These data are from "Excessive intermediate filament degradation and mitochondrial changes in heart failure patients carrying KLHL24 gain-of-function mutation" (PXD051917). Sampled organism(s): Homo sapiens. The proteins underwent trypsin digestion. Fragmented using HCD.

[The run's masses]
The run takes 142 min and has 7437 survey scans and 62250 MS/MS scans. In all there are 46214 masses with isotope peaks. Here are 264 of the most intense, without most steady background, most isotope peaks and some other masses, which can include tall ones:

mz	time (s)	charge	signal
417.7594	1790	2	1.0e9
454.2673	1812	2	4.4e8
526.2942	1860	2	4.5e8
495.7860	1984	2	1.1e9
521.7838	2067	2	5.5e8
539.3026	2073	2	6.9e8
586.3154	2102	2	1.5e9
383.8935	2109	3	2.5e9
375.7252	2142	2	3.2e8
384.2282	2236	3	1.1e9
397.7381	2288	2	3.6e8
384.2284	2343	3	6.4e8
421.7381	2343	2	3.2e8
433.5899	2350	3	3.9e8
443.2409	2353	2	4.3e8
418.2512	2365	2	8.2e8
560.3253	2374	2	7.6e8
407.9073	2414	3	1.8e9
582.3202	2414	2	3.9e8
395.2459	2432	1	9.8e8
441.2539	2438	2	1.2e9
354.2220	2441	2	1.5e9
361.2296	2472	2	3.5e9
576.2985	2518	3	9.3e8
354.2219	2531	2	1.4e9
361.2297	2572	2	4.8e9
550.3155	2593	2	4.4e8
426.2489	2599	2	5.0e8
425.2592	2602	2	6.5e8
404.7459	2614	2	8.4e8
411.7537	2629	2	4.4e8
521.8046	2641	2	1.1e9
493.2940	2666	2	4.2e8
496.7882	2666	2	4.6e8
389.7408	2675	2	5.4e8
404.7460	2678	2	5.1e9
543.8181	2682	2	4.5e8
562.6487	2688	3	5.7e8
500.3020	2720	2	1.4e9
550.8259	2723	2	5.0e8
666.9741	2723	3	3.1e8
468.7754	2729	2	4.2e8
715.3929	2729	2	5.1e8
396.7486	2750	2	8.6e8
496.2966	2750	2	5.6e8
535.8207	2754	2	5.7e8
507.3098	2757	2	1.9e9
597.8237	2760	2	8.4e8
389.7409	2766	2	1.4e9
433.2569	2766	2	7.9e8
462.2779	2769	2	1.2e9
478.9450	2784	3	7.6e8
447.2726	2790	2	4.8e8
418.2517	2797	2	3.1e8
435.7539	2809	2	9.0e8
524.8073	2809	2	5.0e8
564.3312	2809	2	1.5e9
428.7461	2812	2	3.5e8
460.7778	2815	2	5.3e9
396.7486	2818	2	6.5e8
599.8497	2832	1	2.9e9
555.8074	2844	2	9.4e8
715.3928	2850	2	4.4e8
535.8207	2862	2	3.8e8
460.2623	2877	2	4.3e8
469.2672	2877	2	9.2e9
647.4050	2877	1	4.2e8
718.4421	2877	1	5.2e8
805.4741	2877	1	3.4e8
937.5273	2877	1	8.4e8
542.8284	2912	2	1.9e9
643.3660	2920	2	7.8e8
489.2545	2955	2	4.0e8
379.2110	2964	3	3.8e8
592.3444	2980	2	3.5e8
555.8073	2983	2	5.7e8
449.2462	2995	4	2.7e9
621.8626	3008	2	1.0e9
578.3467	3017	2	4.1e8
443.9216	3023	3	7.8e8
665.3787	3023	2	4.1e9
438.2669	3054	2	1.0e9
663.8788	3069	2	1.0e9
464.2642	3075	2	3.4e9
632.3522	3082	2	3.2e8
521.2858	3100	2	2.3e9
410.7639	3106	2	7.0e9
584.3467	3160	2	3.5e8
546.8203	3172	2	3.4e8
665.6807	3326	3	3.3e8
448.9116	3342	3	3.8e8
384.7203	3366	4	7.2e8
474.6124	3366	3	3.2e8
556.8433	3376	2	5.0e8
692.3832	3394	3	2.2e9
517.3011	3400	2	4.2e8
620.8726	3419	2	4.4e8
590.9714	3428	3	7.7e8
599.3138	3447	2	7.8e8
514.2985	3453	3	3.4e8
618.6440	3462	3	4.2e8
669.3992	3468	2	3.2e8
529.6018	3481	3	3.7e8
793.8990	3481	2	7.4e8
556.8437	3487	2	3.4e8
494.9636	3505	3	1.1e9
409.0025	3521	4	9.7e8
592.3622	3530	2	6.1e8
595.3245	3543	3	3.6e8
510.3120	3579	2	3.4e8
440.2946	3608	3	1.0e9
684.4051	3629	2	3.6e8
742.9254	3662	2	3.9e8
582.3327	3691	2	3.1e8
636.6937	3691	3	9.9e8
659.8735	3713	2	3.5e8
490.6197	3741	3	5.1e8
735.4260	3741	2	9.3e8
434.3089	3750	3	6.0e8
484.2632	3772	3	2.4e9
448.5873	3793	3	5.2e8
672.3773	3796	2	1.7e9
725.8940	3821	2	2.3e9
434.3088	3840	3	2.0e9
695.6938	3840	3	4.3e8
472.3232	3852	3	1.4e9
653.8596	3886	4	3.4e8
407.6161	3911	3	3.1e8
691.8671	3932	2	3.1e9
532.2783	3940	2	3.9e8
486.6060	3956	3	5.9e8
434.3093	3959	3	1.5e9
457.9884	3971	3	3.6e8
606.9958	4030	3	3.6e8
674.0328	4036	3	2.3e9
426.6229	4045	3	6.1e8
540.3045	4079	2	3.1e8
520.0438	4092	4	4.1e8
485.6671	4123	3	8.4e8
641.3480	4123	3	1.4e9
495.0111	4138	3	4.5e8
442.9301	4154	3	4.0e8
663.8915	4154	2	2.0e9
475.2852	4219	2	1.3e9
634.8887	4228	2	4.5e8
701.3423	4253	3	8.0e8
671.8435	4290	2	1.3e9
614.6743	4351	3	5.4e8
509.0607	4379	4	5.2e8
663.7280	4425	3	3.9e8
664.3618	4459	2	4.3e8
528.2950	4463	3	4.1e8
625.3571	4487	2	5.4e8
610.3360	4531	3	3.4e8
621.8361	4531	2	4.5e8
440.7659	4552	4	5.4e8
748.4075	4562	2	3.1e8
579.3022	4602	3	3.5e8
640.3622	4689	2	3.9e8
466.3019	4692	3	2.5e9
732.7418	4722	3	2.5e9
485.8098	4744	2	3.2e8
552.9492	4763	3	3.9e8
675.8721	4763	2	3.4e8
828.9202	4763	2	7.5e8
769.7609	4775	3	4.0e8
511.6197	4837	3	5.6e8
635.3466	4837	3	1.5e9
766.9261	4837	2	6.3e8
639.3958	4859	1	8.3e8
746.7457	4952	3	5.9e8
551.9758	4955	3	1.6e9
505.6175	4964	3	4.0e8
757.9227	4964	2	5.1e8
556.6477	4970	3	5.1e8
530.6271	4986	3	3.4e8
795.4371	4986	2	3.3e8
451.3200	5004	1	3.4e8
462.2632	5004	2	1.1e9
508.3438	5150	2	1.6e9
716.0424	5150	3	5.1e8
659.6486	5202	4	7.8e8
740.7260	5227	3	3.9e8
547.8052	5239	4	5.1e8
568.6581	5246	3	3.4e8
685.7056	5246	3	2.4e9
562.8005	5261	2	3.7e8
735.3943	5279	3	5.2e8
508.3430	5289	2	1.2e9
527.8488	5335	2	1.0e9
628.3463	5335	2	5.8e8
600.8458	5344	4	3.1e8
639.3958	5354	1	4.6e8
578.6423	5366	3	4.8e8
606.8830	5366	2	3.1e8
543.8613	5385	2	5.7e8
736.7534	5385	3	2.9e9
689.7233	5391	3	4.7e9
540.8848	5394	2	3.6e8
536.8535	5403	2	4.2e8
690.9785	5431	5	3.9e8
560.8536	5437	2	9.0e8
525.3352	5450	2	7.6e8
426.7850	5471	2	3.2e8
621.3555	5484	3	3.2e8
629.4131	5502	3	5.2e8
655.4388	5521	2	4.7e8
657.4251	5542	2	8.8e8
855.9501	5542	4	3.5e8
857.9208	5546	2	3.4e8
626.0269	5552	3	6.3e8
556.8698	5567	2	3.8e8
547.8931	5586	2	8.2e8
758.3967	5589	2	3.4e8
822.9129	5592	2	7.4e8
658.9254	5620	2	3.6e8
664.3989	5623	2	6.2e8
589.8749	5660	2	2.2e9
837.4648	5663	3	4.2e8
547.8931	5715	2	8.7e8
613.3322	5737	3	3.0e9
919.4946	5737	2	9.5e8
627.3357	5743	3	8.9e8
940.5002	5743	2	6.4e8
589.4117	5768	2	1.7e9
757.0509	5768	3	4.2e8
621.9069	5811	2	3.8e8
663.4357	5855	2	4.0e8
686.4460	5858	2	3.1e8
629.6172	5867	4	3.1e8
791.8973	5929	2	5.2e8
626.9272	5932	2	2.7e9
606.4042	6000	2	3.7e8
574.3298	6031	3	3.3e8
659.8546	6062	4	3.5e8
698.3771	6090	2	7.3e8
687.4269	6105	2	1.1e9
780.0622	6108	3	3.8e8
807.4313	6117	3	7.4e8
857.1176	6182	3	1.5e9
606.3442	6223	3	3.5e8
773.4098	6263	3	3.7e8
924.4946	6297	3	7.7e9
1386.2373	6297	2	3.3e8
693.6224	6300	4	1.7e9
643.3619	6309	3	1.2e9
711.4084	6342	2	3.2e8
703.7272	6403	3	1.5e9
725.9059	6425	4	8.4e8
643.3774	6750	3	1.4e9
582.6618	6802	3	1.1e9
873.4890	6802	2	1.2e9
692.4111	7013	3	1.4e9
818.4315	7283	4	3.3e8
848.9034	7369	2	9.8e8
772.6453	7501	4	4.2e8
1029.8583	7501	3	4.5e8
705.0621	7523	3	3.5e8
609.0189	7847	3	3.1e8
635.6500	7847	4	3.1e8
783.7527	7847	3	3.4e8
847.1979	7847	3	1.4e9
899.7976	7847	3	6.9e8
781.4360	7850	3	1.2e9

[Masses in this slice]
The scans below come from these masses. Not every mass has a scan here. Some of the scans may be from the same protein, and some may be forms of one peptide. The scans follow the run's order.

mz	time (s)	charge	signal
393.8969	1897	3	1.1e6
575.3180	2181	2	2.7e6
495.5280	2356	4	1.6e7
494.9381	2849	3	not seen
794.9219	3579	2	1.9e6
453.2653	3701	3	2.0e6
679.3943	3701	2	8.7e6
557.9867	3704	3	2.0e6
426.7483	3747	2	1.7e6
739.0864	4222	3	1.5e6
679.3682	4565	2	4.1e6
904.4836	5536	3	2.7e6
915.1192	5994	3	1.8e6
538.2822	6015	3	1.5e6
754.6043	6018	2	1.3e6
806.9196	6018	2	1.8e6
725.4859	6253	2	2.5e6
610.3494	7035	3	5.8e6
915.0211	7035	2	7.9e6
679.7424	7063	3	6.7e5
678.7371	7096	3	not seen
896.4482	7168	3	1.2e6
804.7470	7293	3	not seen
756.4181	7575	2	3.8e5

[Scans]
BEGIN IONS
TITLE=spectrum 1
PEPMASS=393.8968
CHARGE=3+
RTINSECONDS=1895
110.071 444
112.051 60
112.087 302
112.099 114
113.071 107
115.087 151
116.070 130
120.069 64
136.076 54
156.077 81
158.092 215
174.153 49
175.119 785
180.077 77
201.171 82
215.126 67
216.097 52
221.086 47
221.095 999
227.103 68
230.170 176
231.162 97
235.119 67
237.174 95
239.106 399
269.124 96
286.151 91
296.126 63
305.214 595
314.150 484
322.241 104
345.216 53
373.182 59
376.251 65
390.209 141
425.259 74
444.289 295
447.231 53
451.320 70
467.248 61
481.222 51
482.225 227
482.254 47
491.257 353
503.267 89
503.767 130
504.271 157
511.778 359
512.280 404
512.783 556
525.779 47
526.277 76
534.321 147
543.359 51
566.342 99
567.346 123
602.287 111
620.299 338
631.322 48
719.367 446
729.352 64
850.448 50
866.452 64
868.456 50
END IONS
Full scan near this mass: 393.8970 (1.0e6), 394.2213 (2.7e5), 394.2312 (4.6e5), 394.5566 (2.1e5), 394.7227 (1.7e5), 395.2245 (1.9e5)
Call: [TMTpro]-RVETSQR (0.99)
From: Uncharacterized protein C17orf100 (C17orf100, A8MU93)
Matched peaks: 112.087 is Imm-R-NH3 | 158.092 is y1-NH3 | 175.119 is y1 | 231.162 is b1²⁺ | 286.151 is y2-NH3 | 305.214 is cleaved tag | 345.216 is b3²⁺ | 373.182 is y3-NH3 | 390.209 is y3 | 491.257 is y4 | 543.359 is b2-NH3 | 602.287 is y5-H2O | 620.299 is y5 | 719.367 is y6

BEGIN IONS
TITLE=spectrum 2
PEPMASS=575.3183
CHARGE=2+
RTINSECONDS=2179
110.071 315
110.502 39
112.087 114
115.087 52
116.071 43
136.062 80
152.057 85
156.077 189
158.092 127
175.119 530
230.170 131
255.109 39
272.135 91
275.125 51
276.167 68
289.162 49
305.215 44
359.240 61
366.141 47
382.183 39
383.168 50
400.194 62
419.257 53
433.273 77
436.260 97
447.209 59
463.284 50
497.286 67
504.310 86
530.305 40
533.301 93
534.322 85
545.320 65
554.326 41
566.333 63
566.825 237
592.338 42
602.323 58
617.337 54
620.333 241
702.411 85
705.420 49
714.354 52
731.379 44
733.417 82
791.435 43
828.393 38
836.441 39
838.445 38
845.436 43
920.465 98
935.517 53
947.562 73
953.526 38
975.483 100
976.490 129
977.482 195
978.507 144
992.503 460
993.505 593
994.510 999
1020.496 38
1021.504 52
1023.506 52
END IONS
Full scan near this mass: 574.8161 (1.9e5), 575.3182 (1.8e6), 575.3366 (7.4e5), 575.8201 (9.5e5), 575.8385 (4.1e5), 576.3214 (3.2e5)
Call: [TMTpro]-NNSIQNR (0.99)
From: Syntaxin-16 (STX16, O14662)
Matched peaks: 112.087 is Imm-R-NH3 | 158.092 is y1-NH3 | 175.119 is y1 | 272.135 is y2-NH3 | 289.162 is y2 | 305.215 is cleaved tag | 400.194 is y3-NH3 | 419.257 is b1 | 530.305 is y4 | 533.301 is b2 | 592.338 is a3 | 602.323 is b3-H2O | 617.337 is y5 | 620.333 is b3 | 705.420 is a4 | 714.354 is y6-NH3 | 731.379 is y6 | 733.417 is b4

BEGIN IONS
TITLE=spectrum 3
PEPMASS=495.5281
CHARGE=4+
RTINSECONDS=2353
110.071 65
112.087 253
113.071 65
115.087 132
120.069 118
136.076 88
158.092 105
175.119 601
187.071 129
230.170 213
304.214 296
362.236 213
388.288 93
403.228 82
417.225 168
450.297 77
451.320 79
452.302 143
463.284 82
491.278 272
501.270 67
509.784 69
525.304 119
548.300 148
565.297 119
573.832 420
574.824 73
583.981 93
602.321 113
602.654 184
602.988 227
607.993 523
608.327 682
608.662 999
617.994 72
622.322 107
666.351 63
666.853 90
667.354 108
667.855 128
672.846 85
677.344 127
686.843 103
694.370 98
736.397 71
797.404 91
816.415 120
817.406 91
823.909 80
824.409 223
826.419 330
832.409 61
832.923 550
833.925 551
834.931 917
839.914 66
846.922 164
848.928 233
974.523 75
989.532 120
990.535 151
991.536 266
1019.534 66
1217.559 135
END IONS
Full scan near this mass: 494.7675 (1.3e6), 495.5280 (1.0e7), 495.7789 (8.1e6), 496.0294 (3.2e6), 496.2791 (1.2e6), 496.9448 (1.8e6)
Call: [TMTpro]-GEGERPAQNEK[TMTpro]R (0.99)
From: Heterogeneous nuclear ribonucleoprotein M (HNRNPM, P52272)
Matched peaks: 112.087 is Imm-R-NH3 | 158.092 is y1-NH3 | 175.119 is y1 | 304.214 is y2²⁺ | 362.236 is b1 | 417.225 is b5²⁺ | 463.284 is a2 | 491.278 is b2 | 501.270 is b7²⁺ | 525.304 is y6²⁺ | 548.300 is b3 | 565.297 is b8²⁺ | 573.832 is y7²⁺ | 622.322 is b9²⁺ | 677.344 is b4 | 686.843 is b10²⁺ | 736.397 is y10-NH3²⁺ | 816.415 is b5-NH3

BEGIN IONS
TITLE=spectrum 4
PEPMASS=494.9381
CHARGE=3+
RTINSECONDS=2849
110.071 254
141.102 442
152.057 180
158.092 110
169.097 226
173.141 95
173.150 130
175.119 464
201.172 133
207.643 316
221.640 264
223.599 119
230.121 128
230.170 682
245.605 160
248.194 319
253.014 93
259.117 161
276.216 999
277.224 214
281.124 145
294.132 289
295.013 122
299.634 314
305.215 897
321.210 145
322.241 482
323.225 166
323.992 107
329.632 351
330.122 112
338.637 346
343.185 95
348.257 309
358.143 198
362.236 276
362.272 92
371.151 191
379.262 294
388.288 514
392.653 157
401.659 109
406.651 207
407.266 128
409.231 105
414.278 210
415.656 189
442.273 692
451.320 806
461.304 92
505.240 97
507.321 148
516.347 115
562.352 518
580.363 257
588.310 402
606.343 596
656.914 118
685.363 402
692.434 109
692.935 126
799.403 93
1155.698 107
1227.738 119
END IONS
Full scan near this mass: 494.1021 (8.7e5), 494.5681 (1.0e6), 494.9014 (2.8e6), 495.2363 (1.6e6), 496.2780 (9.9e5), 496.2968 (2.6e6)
Call: [TMTpro]-HLENPPTSQR (0.99)
From: Uncharacterized protein KIAA1671 (KIAA1671, Q9BY89)
Matched peaks: 110.071 is Imm-H | 158.092 is y1-NH3 | 175.119 is y1 | 221.640 is b1²⁺ | 305.215 is cleaved tag | 343.185 is y6²⁺ | 414.278 is a1 | 442.273 is b1 | 588.310 is y5 | 685.363 is y6 | 799.403 is y7

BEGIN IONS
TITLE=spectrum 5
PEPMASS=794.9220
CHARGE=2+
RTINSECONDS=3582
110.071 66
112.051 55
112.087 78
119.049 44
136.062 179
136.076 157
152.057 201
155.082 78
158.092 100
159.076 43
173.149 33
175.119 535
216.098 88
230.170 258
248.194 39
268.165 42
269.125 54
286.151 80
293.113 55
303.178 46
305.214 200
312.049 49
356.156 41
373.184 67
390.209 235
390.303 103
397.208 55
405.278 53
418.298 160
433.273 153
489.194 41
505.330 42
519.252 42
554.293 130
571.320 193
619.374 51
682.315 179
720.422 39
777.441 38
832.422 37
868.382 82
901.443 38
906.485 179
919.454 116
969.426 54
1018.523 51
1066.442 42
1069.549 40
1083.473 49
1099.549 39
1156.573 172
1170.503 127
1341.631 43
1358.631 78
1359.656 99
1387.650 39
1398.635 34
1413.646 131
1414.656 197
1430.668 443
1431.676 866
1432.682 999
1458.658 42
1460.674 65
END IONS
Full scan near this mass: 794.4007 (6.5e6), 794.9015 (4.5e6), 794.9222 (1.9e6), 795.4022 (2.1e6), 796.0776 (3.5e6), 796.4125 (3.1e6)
Call: [TMTpro]-QGGGGGGGSVPGIER (0.90)
From: Heterogeneous nuclear ribonucleoprotein M (HNRNPM, P52272)
Matched peaks: 112.087 is Imm-R-NH3 | 158.092 is y1-NH3 | 175.119 is y1 | 268.165 is int PGI | 286.151 is y2-H2O | 305.214 is cleaved tag | 397.208 is int PGIE | 405.278 is a1 | 433.273 is b1 | 554.293 is y5-NH3 | 571.320 is y5 | 832.422 is b8 | 901.443 is b9-H2O | 919.454 is b9 | 1018.523 is b10 | 1099.549 is y13 | 1156.573 is y14

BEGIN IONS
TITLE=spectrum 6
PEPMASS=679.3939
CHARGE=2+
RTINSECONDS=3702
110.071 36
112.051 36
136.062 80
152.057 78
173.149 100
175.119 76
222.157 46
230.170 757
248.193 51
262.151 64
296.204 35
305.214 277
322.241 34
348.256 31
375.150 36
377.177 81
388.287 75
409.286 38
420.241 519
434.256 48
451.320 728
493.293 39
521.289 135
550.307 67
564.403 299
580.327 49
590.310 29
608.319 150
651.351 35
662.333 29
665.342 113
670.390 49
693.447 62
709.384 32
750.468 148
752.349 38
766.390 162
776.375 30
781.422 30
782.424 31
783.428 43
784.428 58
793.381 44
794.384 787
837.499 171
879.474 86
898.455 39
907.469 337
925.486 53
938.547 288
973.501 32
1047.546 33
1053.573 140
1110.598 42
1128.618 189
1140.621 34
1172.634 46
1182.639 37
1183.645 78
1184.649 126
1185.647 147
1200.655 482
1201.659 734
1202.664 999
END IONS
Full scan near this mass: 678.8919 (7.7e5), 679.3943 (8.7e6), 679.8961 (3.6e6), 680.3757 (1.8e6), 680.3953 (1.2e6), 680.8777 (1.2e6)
Call: [TMTpro]-DTSGEIK[TMTpro] (0.99)
From: Golgi-associated PDZ and coiled-coil motif-containing protein (GOPC, Q9HD26)
Matched peaks: 305.214 is cleaved tag | 375.150 is int TSGE | 420.241 is b1 | 451.320 is y1 | 493.293 is a2 | 521.289 is b2 | 564.403 is y2 | 580.327 is a3 | 590.310 is b3-H2O | 608.319 is b3 | 665.342 is b4 | 670.390 is prec-H2O²⁺ | 693.447 is y3 | 750.468 is y4 | 766.390 is a5 | 776.375 is b5-H2O | 794.384 is b5 | 837.499 is y5 | 879.474 is a6 | 907.469 is b6 | 938.547 is y6

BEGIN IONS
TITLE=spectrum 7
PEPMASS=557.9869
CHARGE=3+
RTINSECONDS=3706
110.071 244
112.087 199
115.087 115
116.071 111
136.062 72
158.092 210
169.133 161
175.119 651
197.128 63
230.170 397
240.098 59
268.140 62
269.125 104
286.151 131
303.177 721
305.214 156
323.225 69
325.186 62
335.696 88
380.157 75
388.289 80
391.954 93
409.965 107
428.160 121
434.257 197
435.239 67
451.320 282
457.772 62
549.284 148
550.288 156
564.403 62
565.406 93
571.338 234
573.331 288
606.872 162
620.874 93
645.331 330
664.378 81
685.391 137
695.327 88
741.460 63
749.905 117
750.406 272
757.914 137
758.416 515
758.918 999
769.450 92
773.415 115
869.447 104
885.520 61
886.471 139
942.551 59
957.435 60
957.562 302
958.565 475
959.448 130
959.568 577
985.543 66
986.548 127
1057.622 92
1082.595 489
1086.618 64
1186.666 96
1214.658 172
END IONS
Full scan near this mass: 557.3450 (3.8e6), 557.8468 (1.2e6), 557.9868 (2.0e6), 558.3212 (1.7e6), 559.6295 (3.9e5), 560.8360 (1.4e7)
Call: [TMTpro]-ERPVQLGGVEQR (0.99)
From: Uncharacterized protein KIAA1671 (KIAA1671, Q9BY89)
Matched peaks: 112.087 is Imm-R-NH3 | 158.092 is y1-NH3 | 175.119 is y1 | 286.151 is y2-NH3 | 303.177 is y2 | 305.214 is cleaved tag | 325.186 is int PVQ | 335.696 is b3-NH3²⁺ | 434.257 is b1 | 457.772 is b5²⁺ | 571.338 is b8²⁺ | 573.331 is b2-NH3 | 620.874 is b9²⁺ | 645.331 is y6 | 685.391 is b10²⁺ | 758.416 is y7 | 769.450 is b4-NH3 | 869.447 is y8-NH3 | 886.471 is y8 | 985.543 is y9 | 1082.595 is y10

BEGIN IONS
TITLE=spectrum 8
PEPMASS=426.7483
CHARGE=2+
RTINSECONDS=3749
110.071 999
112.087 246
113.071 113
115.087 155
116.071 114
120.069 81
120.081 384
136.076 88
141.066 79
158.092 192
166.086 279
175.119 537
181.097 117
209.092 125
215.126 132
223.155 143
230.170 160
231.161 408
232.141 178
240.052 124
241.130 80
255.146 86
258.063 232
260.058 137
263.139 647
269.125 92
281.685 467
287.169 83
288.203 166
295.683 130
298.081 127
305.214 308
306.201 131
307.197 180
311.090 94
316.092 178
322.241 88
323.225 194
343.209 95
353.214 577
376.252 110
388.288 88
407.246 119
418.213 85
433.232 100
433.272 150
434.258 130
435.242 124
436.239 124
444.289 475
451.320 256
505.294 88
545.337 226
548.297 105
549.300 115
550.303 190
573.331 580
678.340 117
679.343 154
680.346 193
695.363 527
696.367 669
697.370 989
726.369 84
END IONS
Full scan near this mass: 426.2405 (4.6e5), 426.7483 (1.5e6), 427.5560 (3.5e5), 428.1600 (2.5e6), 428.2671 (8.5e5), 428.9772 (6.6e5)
Call: no reliable match

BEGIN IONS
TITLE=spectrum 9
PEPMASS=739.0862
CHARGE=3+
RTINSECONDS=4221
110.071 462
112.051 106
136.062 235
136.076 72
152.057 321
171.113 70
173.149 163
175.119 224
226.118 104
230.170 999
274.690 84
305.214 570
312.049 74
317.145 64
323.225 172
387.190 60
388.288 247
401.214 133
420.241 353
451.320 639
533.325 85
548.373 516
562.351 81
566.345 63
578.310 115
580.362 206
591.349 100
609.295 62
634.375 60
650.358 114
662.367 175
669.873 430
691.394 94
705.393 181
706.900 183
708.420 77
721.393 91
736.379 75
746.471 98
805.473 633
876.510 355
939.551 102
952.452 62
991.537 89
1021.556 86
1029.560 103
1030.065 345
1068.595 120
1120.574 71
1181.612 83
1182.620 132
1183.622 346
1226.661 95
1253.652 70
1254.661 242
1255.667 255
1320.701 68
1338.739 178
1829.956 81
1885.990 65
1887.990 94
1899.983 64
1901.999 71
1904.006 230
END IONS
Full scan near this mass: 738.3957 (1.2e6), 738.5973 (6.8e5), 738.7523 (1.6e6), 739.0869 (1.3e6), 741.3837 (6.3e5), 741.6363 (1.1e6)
Call: [TMTpro]-DLEK[TMTpro]EDAPQEK[TMTpro] picked at isotope +1 (0.99)
From: Uncharacterized protein KIAA1671 (KIAA1671, Q9BY89)
Matched peaks: 305.214 is cleaved tag | 420.241 is b1 | 451.320 is y1 | 533.325 is b2 | 562.351 is y2-H2O | 580.362 is y2 | 634.375 is a3 | 662.367 is b3 | 669.873 is b6²⁺ | 691.394 is y3-NH3 | 705.393 is b7²⁺ | 708.420 is y3 | 805.473 is y4 | 876.510 is y5 | 991.537 is y6 | 1120.574 is y7 | 1338.739 is b6

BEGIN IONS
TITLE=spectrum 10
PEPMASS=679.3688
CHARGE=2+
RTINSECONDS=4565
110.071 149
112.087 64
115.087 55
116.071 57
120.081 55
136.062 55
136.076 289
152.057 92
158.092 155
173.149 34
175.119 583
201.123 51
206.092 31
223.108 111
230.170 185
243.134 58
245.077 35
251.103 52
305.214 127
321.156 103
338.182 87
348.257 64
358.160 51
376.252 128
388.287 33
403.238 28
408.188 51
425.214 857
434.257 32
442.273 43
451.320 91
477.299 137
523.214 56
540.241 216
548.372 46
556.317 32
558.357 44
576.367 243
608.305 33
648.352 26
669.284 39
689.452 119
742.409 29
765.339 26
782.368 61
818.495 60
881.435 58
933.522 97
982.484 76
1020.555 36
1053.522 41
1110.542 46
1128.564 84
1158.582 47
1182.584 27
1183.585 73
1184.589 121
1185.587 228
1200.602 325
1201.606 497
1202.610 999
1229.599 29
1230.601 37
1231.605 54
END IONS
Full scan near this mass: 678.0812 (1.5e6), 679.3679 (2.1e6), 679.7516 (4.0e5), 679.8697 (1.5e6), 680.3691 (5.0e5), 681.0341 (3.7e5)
Call: [TMTpro]-ATVLEDSYR (0.99)
From: Isoform 4 of E3 ubiquitin-protein ligase NEDD4 (NEDD4, P46934-4) (or a close relative)
Matched peaks: 112.087 is Imm-R-NH3 | 136.076 is Imm-Y | 158.092 is y1-NH3 | 175.119 is y1 | 201.123 is int TV | 223.108 is int SY-CO | 243.134 is int LE | 245.077 is int ED | 251.103 is int SY | 305.214 is cleaved tag | 321.156 is y2-NH3 | 338.182 is y2 | 348.257 is a1 | 358.160 is int LED | 376.252 is b1 | 408.188 is y3-NH3 | 425.214 is y3 | 477.299 is b2 | 523.214 is y4-NH3 | 540.241 is y4 | 548.372 is a3 | 558.357 is b3-H2O | 576.367 is b3 | 669.284 is y5 | 689.452 is b4 | 765.339 is y6-NH3 | 782.368 is y6 | 818.495 is b5 | 881.435 is y7 | 933.522 is b6 | 982.484 is y8 | 1020.555 is b7

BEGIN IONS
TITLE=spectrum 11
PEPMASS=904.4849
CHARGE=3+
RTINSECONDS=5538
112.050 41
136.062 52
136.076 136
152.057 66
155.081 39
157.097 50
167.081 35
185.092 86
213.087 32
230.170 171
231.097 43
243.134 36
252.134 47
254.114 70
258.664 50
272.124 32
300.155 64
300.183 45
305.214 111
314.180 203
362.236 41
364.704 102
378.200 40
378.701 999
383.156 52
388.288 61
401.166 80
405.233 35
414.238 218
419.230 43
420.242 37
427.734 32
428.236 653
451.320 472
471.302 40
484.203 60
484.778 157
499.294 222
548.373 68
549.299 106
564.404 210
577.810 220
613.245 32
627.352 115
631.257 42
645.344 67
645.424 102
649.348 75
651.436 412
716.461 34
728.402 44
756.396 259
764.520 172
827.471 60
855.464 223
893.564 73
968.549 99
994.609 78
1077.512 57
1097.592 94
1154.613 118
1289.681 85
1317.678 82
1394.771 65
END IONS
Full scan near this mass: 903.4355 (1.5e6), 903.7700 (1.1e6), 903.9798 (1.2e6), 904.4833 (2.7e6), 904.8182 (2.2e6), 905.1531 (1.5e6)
Call: [TMTpro]-GHQEVLEGYPSSETELSLK[TMTpro] (0.99)
From: Ankyrin repeat domain-containing protein 50 (ANKRD50, Q9ULJ7)
Matched peaks: 136.076 is Imm-Y | 157.097 is int PS-CO | 167.081 is int PS-H2O | 185.092 is int PS | 213.087 is int ET-H2O | 231.097 is int ET | 243.134 is int LE | 254.114 is int PSS-H2O | 272.124 is int PSS | 300.155 is int LEG | 305.214 is cleaved tag | 314.180 is b3²⁺ | 362.236 is b1 | 378.701 is b4²⁺ | 401.166 is int PSSE | 419.230 is b5-H2O²⁺ | 428.236 is b5²⁺ | 451.320 is y1 | 471.302 is a2 | 484.778 is b6²⁺ | 499.294 is b2 | 549.299 is b7²⁺ | 564.404 is y2 | 577.810 is b8²⁺ | 627.352 is b3 | 631.257 is int PSSETE | 651.436 is y3 | 728.402 is a4 | 756.396 is b4 | 764.520 is y4 | 827.471 is a5 | 855.464 is b5 | 893.564 is y5 | 968.549 is b6 | 994.609 is y6 | 1097.592 is b7 | 1154.613 is b8 | 1289.681 is a9 | 1317.678 is b9 | 1394.771 is y10

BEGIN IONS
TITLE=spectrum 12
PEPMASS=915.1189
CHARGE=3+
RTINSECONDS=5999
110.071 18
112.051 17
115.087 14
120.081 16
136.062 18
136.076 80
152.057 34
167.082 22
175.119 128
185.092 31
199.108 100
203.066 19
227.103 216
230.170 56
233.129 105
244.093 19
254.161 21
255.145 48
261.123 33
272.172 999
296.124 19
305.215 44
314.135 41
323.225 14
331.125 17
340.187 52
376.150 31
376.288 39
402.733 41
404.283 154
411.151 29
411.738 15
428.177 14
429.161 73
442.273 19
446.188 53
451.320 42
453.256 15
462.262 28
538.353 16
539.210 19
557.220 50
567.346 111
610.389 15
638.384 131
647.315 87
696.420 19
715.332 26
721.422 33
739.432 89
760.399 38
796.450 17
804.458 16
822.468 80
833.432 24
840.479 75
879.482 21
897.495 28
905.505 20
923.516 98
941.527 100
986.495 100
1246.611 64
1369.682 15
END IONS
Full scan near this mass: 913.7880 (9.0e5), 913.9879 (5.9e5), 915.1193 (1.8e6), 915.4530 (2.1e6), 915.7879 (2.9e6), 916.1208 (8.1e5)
Call: [TMTpro]-VYATTTPESDQPYPELPYDPR (0.99)
From: Protein NDNF (NDNF, Q8TB73)
Matched peaks: 136.076 is Imm-Y | 175.119 is y1 | 199.108 is int TP | 203.066 is int SD | 227.103 is int PE | 233.129 is int PY-CO | 244.093 is int DQ | 254.161 is y2-H2O | 255.145 is y2-NH3 | 261.123 is int PY | 272.172 is y2 | 296.124 is int PES-H2O | 305.215 is cleaved tag | 314.135 is int PES | 331.125 is int SDQ | 340.187 is int PEL | 376.150 is int PYD | 376.288 is a1 | 404.283 is b1 | 428.177 is int SDQP | 429.161 is int PESD | 557.220 is int PESDQ | 567.346 is b2 | 610.389 is a3 | 638.384 is b3 | 647.315 is y5 | 715.332 is int PELPYD | 721.422 is b4-H2O | 739.432 is b4 | 760.399 is y6 | 822.468 is b5-H2O | 840.479 is b5 | 923.516 is b6-H2O | 941.527 is b6 | 986.495 is y8 | 1246.611 is y10 | 1369.682 is b10

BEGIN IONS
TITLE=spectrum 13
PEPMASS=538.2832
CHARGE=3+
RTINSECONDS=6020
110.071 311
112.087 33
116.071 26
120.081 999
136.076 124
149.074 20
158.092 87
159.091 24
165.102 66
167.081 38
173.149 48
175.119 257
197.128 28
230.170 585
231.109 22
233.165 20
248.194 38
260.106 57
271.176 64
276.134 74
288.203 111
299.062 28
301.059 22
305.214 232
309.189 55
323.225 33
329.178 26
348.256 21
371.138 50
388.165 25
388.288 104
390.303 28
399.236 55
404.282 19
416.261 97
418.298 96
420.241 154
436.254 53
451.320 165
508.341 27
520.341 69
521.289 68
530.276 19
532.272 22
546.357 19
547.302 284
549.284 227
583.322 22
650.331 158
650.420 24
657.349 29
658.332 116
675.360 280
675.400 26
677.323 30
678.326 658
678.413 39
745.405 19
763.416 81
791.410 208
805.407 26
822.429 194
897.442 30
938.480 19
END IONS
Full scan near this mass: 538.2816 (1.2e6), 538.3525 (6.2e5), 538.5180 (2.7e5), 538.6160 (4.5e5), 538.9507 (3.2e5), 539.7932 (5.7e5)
Call: [TMTpro]-DEELFQMQIR (0.99)
From: Protein NDNF (NDNF, Q8TB73)
Matched peaks: 112.087 is Imm-R-NH3 | 120.081 is Imm-F | 158.092 is y1-NH3 | 175.119 is y1 | 260.106 is int QM | 271.176 is y2-NH3 | 276.134 is int FQ | 288.203 is y2 | 305.214 is cleaved tag | 388.165 is int QMQ | 399.236 is y3-NH3 | 416.261 is y3 | 420.241 is b1 | 521.289 is a2 | 530.276 is y4-NH3 | 547.302 is y4 | 549.284 is b2 | 650.331 is a3 | 658.332 is y5-NH3 | 675.360 is y5 | 678.326 is b3 | 763.416 is a4 | 791.410 is b4 | 805.407 is y6-NH3 | 822.429 is y6 | 938.480 is b5

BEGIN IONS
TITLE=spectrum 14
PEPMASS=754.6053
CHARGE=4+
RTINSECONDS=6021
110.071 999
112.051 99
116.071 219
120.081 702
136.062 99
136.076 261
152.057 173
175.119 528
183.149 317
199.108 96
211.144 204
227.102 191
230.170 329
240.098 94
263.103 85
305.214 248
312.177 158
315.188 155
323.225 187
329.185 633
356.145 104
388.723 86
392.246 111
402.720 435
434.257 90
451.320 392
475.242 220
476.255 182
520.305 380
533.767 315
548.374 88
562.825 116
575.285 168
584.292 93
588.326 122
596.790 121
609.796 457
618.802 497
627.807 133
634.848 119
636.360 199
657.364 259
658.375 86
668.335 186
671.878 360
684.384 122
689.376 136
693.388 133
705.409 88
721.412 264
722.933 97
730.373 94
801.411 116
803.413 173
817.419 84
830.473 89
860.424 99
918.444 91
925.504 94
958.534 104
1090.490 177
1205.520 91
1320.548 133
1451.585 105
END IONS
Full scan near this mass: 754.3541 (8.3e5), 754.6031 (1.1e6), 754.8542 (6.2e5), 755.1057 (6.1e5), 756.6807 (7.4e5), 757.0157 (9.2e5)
Call: [TMTpro]-SQHFFDTSVPLMDDGDDNTLYHR picked at isotope +1 (0.99)
From: Syntaxin-16 (STX16, O14662)
Matched peaks: 110.071 is Imm-H | 120.081 is Imm-F | 136.076 is Imm-Y | 175.119 is y1 | 183.149 is int PL-CO | 211.144 is int PL | 263.103 is int FD | 305.214 is cleaved tag | 312.177 is y2 | 329.185 is b3²⁺ | 392.246 is b1 | 402.720 is b4²⁺ | 475.242 is y3 | 476.255 is b5²⁺ | 520.305 is b2 | 533.767 is b6²⁺ | 575.285 is b7-H2O²⁺ | 584.292 is b7²⁺ | 588.326 is y4 | 618.802 is b8-H2O²⁺ | 627.807 is b8²⁺ | 657.364 is b3 | 668.335 is b9-H2O²⁺ | 689.376 is y5 | 803.413 is y6 | 918.444 is y7 | 1090.490 is y9 | 1205.520 is y10 | 1320.548 is y11 | 1451.585 is y12

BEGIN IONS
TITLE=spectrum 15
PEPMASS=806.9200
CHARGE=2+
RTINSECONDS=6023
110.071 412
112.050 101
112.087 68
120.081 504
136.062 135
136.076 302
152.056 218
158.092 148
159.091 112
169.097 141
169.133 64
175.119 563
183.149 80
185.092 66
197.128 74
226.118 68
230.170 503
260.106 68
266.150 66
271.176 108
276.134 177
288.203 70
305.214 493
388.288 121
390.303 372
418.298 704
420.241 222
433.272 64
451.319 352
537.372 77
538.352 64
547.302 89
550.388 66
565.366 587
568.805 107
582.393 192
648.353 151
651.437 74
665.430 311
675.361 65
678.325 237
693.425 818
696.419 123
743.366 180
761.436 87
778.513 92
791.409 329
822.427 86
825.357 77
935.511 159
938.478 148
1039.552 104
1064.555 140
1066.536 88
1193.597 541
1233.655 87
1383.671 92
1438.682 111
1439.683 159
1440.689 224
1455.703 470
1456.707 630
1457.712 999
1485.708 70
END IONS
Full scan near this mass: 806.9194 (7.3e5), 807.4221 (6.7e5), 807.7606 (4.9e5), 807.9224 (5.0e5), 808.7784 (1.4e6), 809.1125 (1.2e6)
The same neutral mass as scan 13, in a different charge state and at about the same time. The peaks in common include scan 13's b3, b4, b5, y1, y2, y4, y5 and y6.
Call: [TMTpro]-DEELFQMQIR (0.99)
From: Protein NDNF (NDNF, Q8TB73)
Matched peaks: 112.087 is Imm-R-NH3 | 120.081 is Imm-F | 158.092 is y1-NH3 | 175.119 is y1 | 271.176 is y2-NH3 | 288.203 is y2 | 305.214 is cleaved tag | 420.241 is b1 | 547.302 is y4 | 675.361 is y5 | 678.325 is b3 | 791.409 is b4 | 822.427 is y6 | 935.511 is y7 | 938.478 is b5 | 1064.555 is y8 | 1066.536 is b6 | 1193.597 is y9

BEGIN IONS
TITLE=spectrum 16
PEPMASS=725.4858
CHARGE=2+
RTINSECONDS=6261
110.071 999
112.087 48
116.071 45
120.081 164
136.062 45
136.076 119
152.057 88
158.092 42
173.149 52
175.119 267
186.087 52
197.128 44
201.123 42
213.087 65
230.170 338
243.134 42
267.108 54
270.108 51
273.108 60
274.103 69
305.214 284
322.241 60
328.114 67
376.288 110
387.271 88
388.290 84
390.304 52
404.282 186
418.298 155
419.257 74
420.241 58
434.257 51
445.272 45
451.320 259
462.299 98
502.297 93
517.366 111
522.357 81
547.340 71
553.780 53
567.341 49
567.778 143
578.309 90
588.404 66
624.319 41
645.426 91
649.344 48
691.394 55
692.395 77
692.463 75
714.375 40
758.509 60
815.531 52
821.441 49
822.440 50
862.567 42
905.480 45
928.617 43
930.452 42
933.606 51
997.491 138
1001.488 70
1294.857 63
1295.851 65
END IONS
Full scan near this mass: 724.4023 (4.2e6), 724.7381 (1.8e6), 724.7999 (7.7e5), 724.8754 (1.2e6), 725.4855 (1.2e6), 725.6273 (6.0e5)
Call: [TMTpro]-VIAGIGLAK[TMTpro] (0.99)
From: Isoform 4 of E3 ubiquitin-protein ligase NEDD4 (NEDD4, P46934-4)
Matched peaks: 305.214 is cleaved tag | 376.288 is a1 | 404.282 is b1 | 451.320 is y1 | 517.366 is b2 | 522.357 is y2 | 588.404 is b3 | 645.426 is b4 | 692.463 is y4 | 758.509 is b5 | 815.531 is b6 | 862.567 is y6 | 928.617 is b7 | 933.606 is y7
Apparently also in the isolation window: [TMTpro]-NFTSAGDHIIIDGLHAESPDDLVR [z=4] - 175.119 is y1 | 387.271 is y3 | 502.297 is y4 | 714.375 is y6 | 930.452 is y8 | 997.491 is b7 | 1001.488 is y9

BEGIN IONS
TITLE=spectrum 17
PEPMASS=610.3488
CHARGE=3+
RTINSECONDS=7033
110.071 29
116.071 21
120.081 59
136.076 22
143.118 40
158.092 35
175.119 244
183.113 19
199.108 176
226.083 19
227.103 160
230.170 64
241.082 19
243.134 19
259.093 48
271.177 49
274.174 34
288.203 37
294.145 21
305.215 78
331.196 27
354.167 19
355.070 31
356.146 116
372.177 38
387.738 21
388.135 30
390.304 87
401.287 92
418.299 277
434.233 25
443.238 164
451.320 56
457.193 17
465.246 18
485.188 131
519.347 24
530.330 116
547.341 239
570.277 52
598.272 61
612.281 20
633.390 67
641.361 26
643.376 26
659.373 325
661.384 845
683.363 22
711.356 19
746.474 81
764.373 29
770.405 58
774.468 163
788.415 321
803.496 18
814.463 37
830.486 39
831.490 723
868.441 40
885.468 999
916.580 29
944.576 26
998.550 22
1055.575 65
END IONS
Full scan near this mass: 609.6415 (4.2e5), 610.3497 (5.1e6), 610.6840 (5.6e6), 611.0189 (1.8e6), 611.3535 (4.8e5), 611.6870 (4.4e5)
Call: [TMTpro]-LENLGIPEEELLR (0.99)
From: Protein Dr1 (DR1, Q01658)
Matched peaks: 158.092 is y1-NH3 | 175.119 is y1 | 199.108 is int PE-CO | 227.103 is int PE | 241.082 is int EE-H2O | 243.134 is int EL | 259.093 is int EE | 271.177 is y2-NH3 | 288.203 is y2 | 305.215 is cleaved tag | 354.167 is int EEL-H2O | 356.146 is int PEE | 372.177 is int EEL | 388.135 is int EEE | 390.304 is a1 | 401.287 is y3 | 418.299 is b1 | 434.233 is y7-H2O²⁺ | 443.238 is y7²⁺ | 485.188 is int PEEE | 519.347 is a2 | 530.330 is y4 | 547.341 is b2 | 598.272 is int PEEEL | 633.390 is a3 | 641.361 is y5-H2O | 643.376 is b3-H2O | 659.373 is y5 | 661.384 is b3 | 711.356 is int PEEELL | 746.474 is a4 | 770.405 is y6-H2O | 774.468 is b4 | 788.415 is y6 | 803.496 is a5 | 814.463 is b5-NH3 | 831.490 is b5 | 868.441 is y7-NH3 | 885.468 is y7 | 916.580 is a6 | 944.576 is b6 | 998.550 is y8 | 1055.575 is y9

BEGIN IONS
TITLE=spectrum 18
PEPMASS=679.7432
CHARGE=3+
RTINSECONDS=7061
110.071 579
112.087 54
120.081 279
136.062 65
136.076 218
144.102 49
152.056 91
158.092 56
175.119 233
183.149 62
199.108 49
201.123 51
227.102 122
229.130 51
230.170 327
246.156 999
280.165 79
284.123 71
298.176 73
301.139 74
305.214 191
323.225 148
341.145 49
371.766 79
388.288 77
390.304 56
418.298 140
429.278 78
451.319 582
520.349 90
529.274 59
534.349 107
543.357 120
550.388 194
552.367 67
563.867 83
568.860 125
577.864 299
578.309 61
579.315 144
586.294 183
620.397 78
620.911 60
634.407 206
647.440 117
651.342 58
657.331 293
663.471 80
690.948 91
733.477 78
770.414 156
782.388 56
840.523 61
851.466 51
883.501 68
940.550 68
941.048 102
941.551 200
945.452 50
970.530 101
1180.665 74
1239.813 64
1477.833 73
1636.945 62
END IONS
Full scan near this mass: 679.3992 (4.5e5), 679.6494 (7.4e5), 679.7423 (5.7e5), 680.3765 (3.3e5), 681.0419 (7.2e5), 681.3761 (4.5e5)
Call: [TMTpro]-RVPLSPLSLLAGPADAR (0.99)
From: CREB-regulated transcription coactivator 2 (CRTC2, Q53ET0)
Matched peaks: 112.087 is Imm-R-NH3 | 158.092 is y1-NH3 | 175.119 is y1 | 229.130 is y2-NH3 | 246.156 is y2 | 280.165 is int PLS-H2O | 284.123 is int PAD | 298.176 is int PLS | 305.214 is cleaved tag | 341.145 is int GPAD | 429.278 is b5²⁺ | 529.274 is y5 | 534.349 is b7²⁺ | 543.357 is b2-NH3 | 568.860 is b8-H2O²⁺ | 577.864 is b8²⁺ | 586.294 is y6 | 634.407 is b9²⁺ | 657.331 is y7 | 690.948 is b10²⁺ | 770.414 is y8 | 840.523 is b5-NH3 | 883.501 is y9 | 970.530 is y10 | 1180.665 is y12 | 1477.833 is y15

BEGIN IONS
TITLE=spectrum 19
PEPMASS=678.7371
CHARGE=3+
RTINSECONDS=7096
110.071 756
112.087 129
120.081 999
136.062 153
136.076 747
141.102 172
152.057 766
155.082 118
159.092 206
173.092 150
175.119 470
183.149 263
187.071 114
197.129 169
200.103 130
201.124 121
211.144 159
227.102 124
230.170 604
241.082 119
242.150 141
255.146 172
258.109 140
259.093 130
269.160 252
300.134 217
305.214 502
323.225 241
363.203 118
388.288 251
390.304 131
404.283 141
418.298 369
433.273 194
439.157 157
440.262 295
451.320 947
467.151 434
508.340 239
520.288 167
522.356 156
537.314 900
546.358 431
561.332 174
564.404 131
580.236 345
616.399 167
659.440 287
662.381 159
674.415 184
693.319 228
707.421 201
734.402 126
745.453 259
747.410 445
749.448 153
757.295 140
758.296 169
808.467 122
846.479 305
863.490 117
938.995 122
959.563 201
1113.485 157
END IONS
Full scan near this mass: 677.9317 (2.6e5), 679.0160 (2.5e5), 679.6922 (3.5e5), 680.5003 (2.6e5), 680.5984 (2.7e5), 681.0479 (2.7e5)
Call: [TMTpro]-GAAWGVLLVGGPGSGK[TMTpro] (0.98)
From: Ankyrin repeat domain-containing protein 50 (ANKRD50, Q9ULJ7)
Matched peaks: 159.092 is Imm-W | 305.214 is cleaved tag | 433.273 is b2 | 451.320 is y1 | 508.340 is y2 | 747.410 is b5 | 749.448 is y5 | 846.479 is b6 | 863.490 is y7 | 959.563 is b7

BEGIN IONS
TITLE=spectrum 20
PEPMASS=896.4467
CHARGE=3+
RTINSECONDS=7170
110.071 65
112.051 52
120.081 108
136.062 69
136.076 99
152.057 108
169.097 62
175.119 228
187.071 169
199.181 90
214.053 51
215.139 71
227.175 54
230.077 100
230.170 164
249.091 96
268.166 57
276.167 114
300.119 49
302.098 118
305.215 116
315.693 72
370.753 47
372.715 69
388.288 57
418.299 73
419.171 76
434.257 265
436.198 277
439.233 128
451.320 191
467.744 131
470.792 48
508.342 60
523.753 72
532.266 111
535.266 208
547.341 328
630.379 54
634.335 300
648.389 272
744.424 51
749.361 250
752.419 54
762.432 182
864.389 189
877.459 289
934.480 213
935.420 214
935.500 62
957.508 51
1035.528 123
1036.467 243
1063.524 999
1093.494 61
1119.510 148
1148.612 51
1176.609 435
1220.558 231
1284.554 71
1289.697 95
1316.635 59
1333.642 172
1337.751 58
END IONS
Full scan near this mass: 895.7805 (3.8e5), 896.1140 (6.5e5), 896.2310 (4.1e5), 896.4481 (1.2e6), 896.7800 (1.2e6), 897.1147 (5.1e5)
Call: none found

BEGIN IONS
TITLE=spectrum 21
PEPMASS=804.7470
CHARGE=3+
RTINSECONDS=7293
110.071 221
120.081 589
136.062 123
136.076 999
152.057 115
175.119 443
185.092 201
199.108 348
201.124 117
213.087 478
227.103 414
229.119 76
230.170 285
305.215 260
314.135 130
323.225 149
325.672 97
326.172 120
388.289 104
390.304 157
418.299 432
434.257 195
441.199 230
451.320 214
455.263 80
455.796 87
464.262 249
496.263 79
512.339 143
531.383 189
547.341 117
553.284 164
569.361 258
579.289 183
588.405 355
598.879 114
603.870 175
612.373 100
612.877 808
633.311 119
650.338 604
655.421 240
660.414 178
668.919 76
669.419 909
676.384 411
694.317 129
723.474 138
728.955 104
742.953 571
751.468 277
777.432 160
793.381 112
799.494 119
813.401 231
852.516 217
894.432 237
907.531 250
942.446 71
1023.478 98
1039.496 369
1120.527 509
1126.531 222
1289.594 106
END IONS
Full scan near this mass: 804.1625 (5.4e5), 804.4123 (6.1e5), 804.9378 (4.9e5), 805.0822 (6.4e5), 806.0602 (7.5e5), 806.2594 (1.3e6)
Call: [TMTpro]-IIGYTPDLDPETVDDAFAR (0.99)
From: 72 kDa type IV collagenase (MMP2, P08253)
Matched peaks: 120.081 is Imm-F | 136.076 is Imm-Y | 175.119 is y1 | 305.215 is cleaved tag | 314.135 is int TPD | 326.172 is int PDL | 390.304 is a1 | 418.299 is b1 | 441.199 is int PDLD | 464.262 is y4 | 531.383 is b2 | 579.289 is y5 | 588.405 is b3 | 694.317 is y6 | 723.474 is a4 | 751.468 is b4 | 793.381 is y7 | 852.516 is b5 | 894.432 is y8 | 1023.478 is y9 | 1120.527 is y10

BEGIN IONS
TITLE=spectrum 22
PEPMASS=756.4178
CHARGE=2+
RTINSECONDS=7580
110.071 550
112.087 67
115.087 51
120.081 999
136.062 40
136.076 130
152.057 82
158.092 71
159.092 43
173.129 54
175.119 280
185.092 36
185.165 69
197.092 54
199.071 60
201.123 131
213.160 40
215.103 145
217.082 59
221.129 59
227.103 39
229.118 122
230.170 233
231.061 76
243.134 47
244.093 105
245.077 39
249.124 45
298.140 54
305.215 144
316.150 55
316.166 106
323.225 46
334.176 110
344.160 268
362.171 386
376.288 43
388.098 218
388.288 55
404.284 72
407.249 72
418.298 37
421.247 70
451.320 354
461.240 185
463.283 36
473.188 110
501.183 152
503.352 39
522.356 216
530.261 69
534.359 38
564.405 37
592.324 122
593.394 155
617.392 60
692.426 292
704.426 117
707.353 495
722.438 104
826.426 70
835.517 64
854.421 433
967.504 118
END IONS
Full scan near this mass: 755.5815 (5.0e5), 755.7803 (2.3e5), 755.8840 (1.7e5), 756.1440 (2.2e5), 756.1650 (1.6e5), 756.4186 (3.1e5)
Call: [Acetyl]-ATFVSELEAAK[TMTpro] (0.99)
From: Transcriptional adapter 1 (TADA1, Q96BN2)
Matched peaks: 120.081 is Imm-F | 197.092 is b2-H2O | 215.103 is b2 | 298.140 is int VSE-H2O | 305.215 is cleaved tag | 316.150 is int VSE | 334.176 is a3 | 344.160 is b3-H2O | 362.171 is b3 | 451.320 is y1 | 461.240 is b4 | 522.356 is y2 | 530.261 is b5-H2O | 593.394 is y3 | 704.426 is y4-H2O | 722.438 is y4 | 835.517 is y5

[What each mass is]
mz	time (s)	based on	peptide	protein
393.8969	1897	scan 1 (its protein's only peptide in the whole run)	[TMTpro]-RVETSQR	C17orf100 (rests on one peptide)
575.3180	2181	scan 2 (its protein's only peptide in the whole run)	[TMTpro]-NNSIQNR	STX16 (rests on one peptide)
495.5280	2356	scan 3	[TMTpro]-GEGERPAQNEK[TMTpro]R	HNRNPM
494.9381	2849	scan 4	[TMTpro]-HLENPPTSQR	KIAA1671
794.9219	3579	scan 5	[TMTpro]-QGGGGGGGSVPGIER	HNRNPM
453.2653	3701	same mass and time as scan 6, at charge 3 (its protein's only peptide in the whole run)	[TMTpro]-DTSGEIK[TMTpro]	GOPC (rests on one peptide)
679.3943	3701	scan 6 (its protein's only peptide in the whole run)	[TMTpro]-DTSGEIK[TMTpro]	GOPC (rests on one peptide)
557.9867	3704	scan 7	[TMTpro]-ERPVQLGGVEQR	KIAA1671
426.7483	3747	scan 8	unlabelled	-
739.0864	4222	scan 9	[TMTpro]-DLEK[TMTpro]EDAPQEK[TMTpro] picked at isotope +1	KIAA1671
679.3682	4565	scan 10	[TMTpro]-ATVLEDSYR	NEDD4 (or a close relative)
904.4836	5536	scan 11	[TMTpro]-GHQEVLEGYPSSETELSLK[TMTpro]	ANKRD50
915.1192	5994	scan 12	[TMTpro]-VYATTTPESDQPYPELPYDPR	NDNF
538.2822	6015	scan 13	[TMTpro]-DEELFQMQIR	NDNF
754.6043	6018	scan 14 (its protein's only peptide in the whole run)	[TMTpro]-SQHFFDTSVPLMDDGDDNTLYHR picked at isotope +1	STX16 (rests on one peptide)
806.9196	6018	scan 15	[TMTpro]-DEELFQMQIR	NDNF
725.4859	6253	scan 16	[TMTpro]-VIAGIGLAK[TMTpro]	NEDD4
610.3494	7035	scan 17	[TMTpro]-LENLGIPEEELLR	DR1
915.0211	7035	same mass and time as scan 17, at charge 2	[TMTpro]-LENLGIPEEELLR	DR1
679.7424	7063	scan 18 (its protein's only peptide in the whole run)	[TMTpro]-RVPLSPLSLLAGPADAR	CRTC2 (rests on one peptide)
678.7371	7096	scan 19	[TMTpro]-GAAWGVLLVGGPGSGK[TMTpro]	ANKRD50
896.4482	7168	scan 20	unlabelled	-
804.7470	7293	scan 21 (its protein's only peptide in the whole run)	[TMTpro]-IIGYTPDLDPETVDDAFAR	MMP2 (rests on one peptide)
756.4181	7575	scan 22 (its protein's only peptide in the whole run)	[Acetyl]-ATFVSELEAAK[TMTpro]	TADA1 (rests on one peptide)

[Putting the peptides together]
- Scans 2 and 14: 2 peptides of Syntaxin-16 (STX16, O14662). These scans cover residues 15-21 and 194-216 of its 325 residues.
- Scans 3 and 5: 2 peptides of Heterogeneous nuclear ribonucleoprotein M (HNRNPM, P52272). These scans cover residues 38-49 and 389-403 of its 730 residues.
- Scans 4, 7 and 9: 3 peptides of Uncharacterized protein KIAA1671 (KIAA1671, Q9BY89). These scans cover residues 719-728, 1235-1246 and 1470-1480 of its 1806 residues.
- Scans 10 and 16: 2 peptides of Isoform 4 of E3 ubiquitin-protein ligase NEDD4 (NEDD4, P46934-4). These scans cover residues 25-33 and 550-558 of its 900 residues. 1 of the peptides could also come from a close relative.
- Scans 11 and 19: 2 peptides of Ankyrin repeat domain-containing protein 50 (ANKRD50, Q9ULJ7). These scans cover residues 68-83 and 1389-1407 of its 1429 residues.
- Scans 12, 13 and 15: 2 peptides of Protein NDNF (NDNF, Q8TB73). These scans cover residues 26-35 and 161-181 of its 568 residues.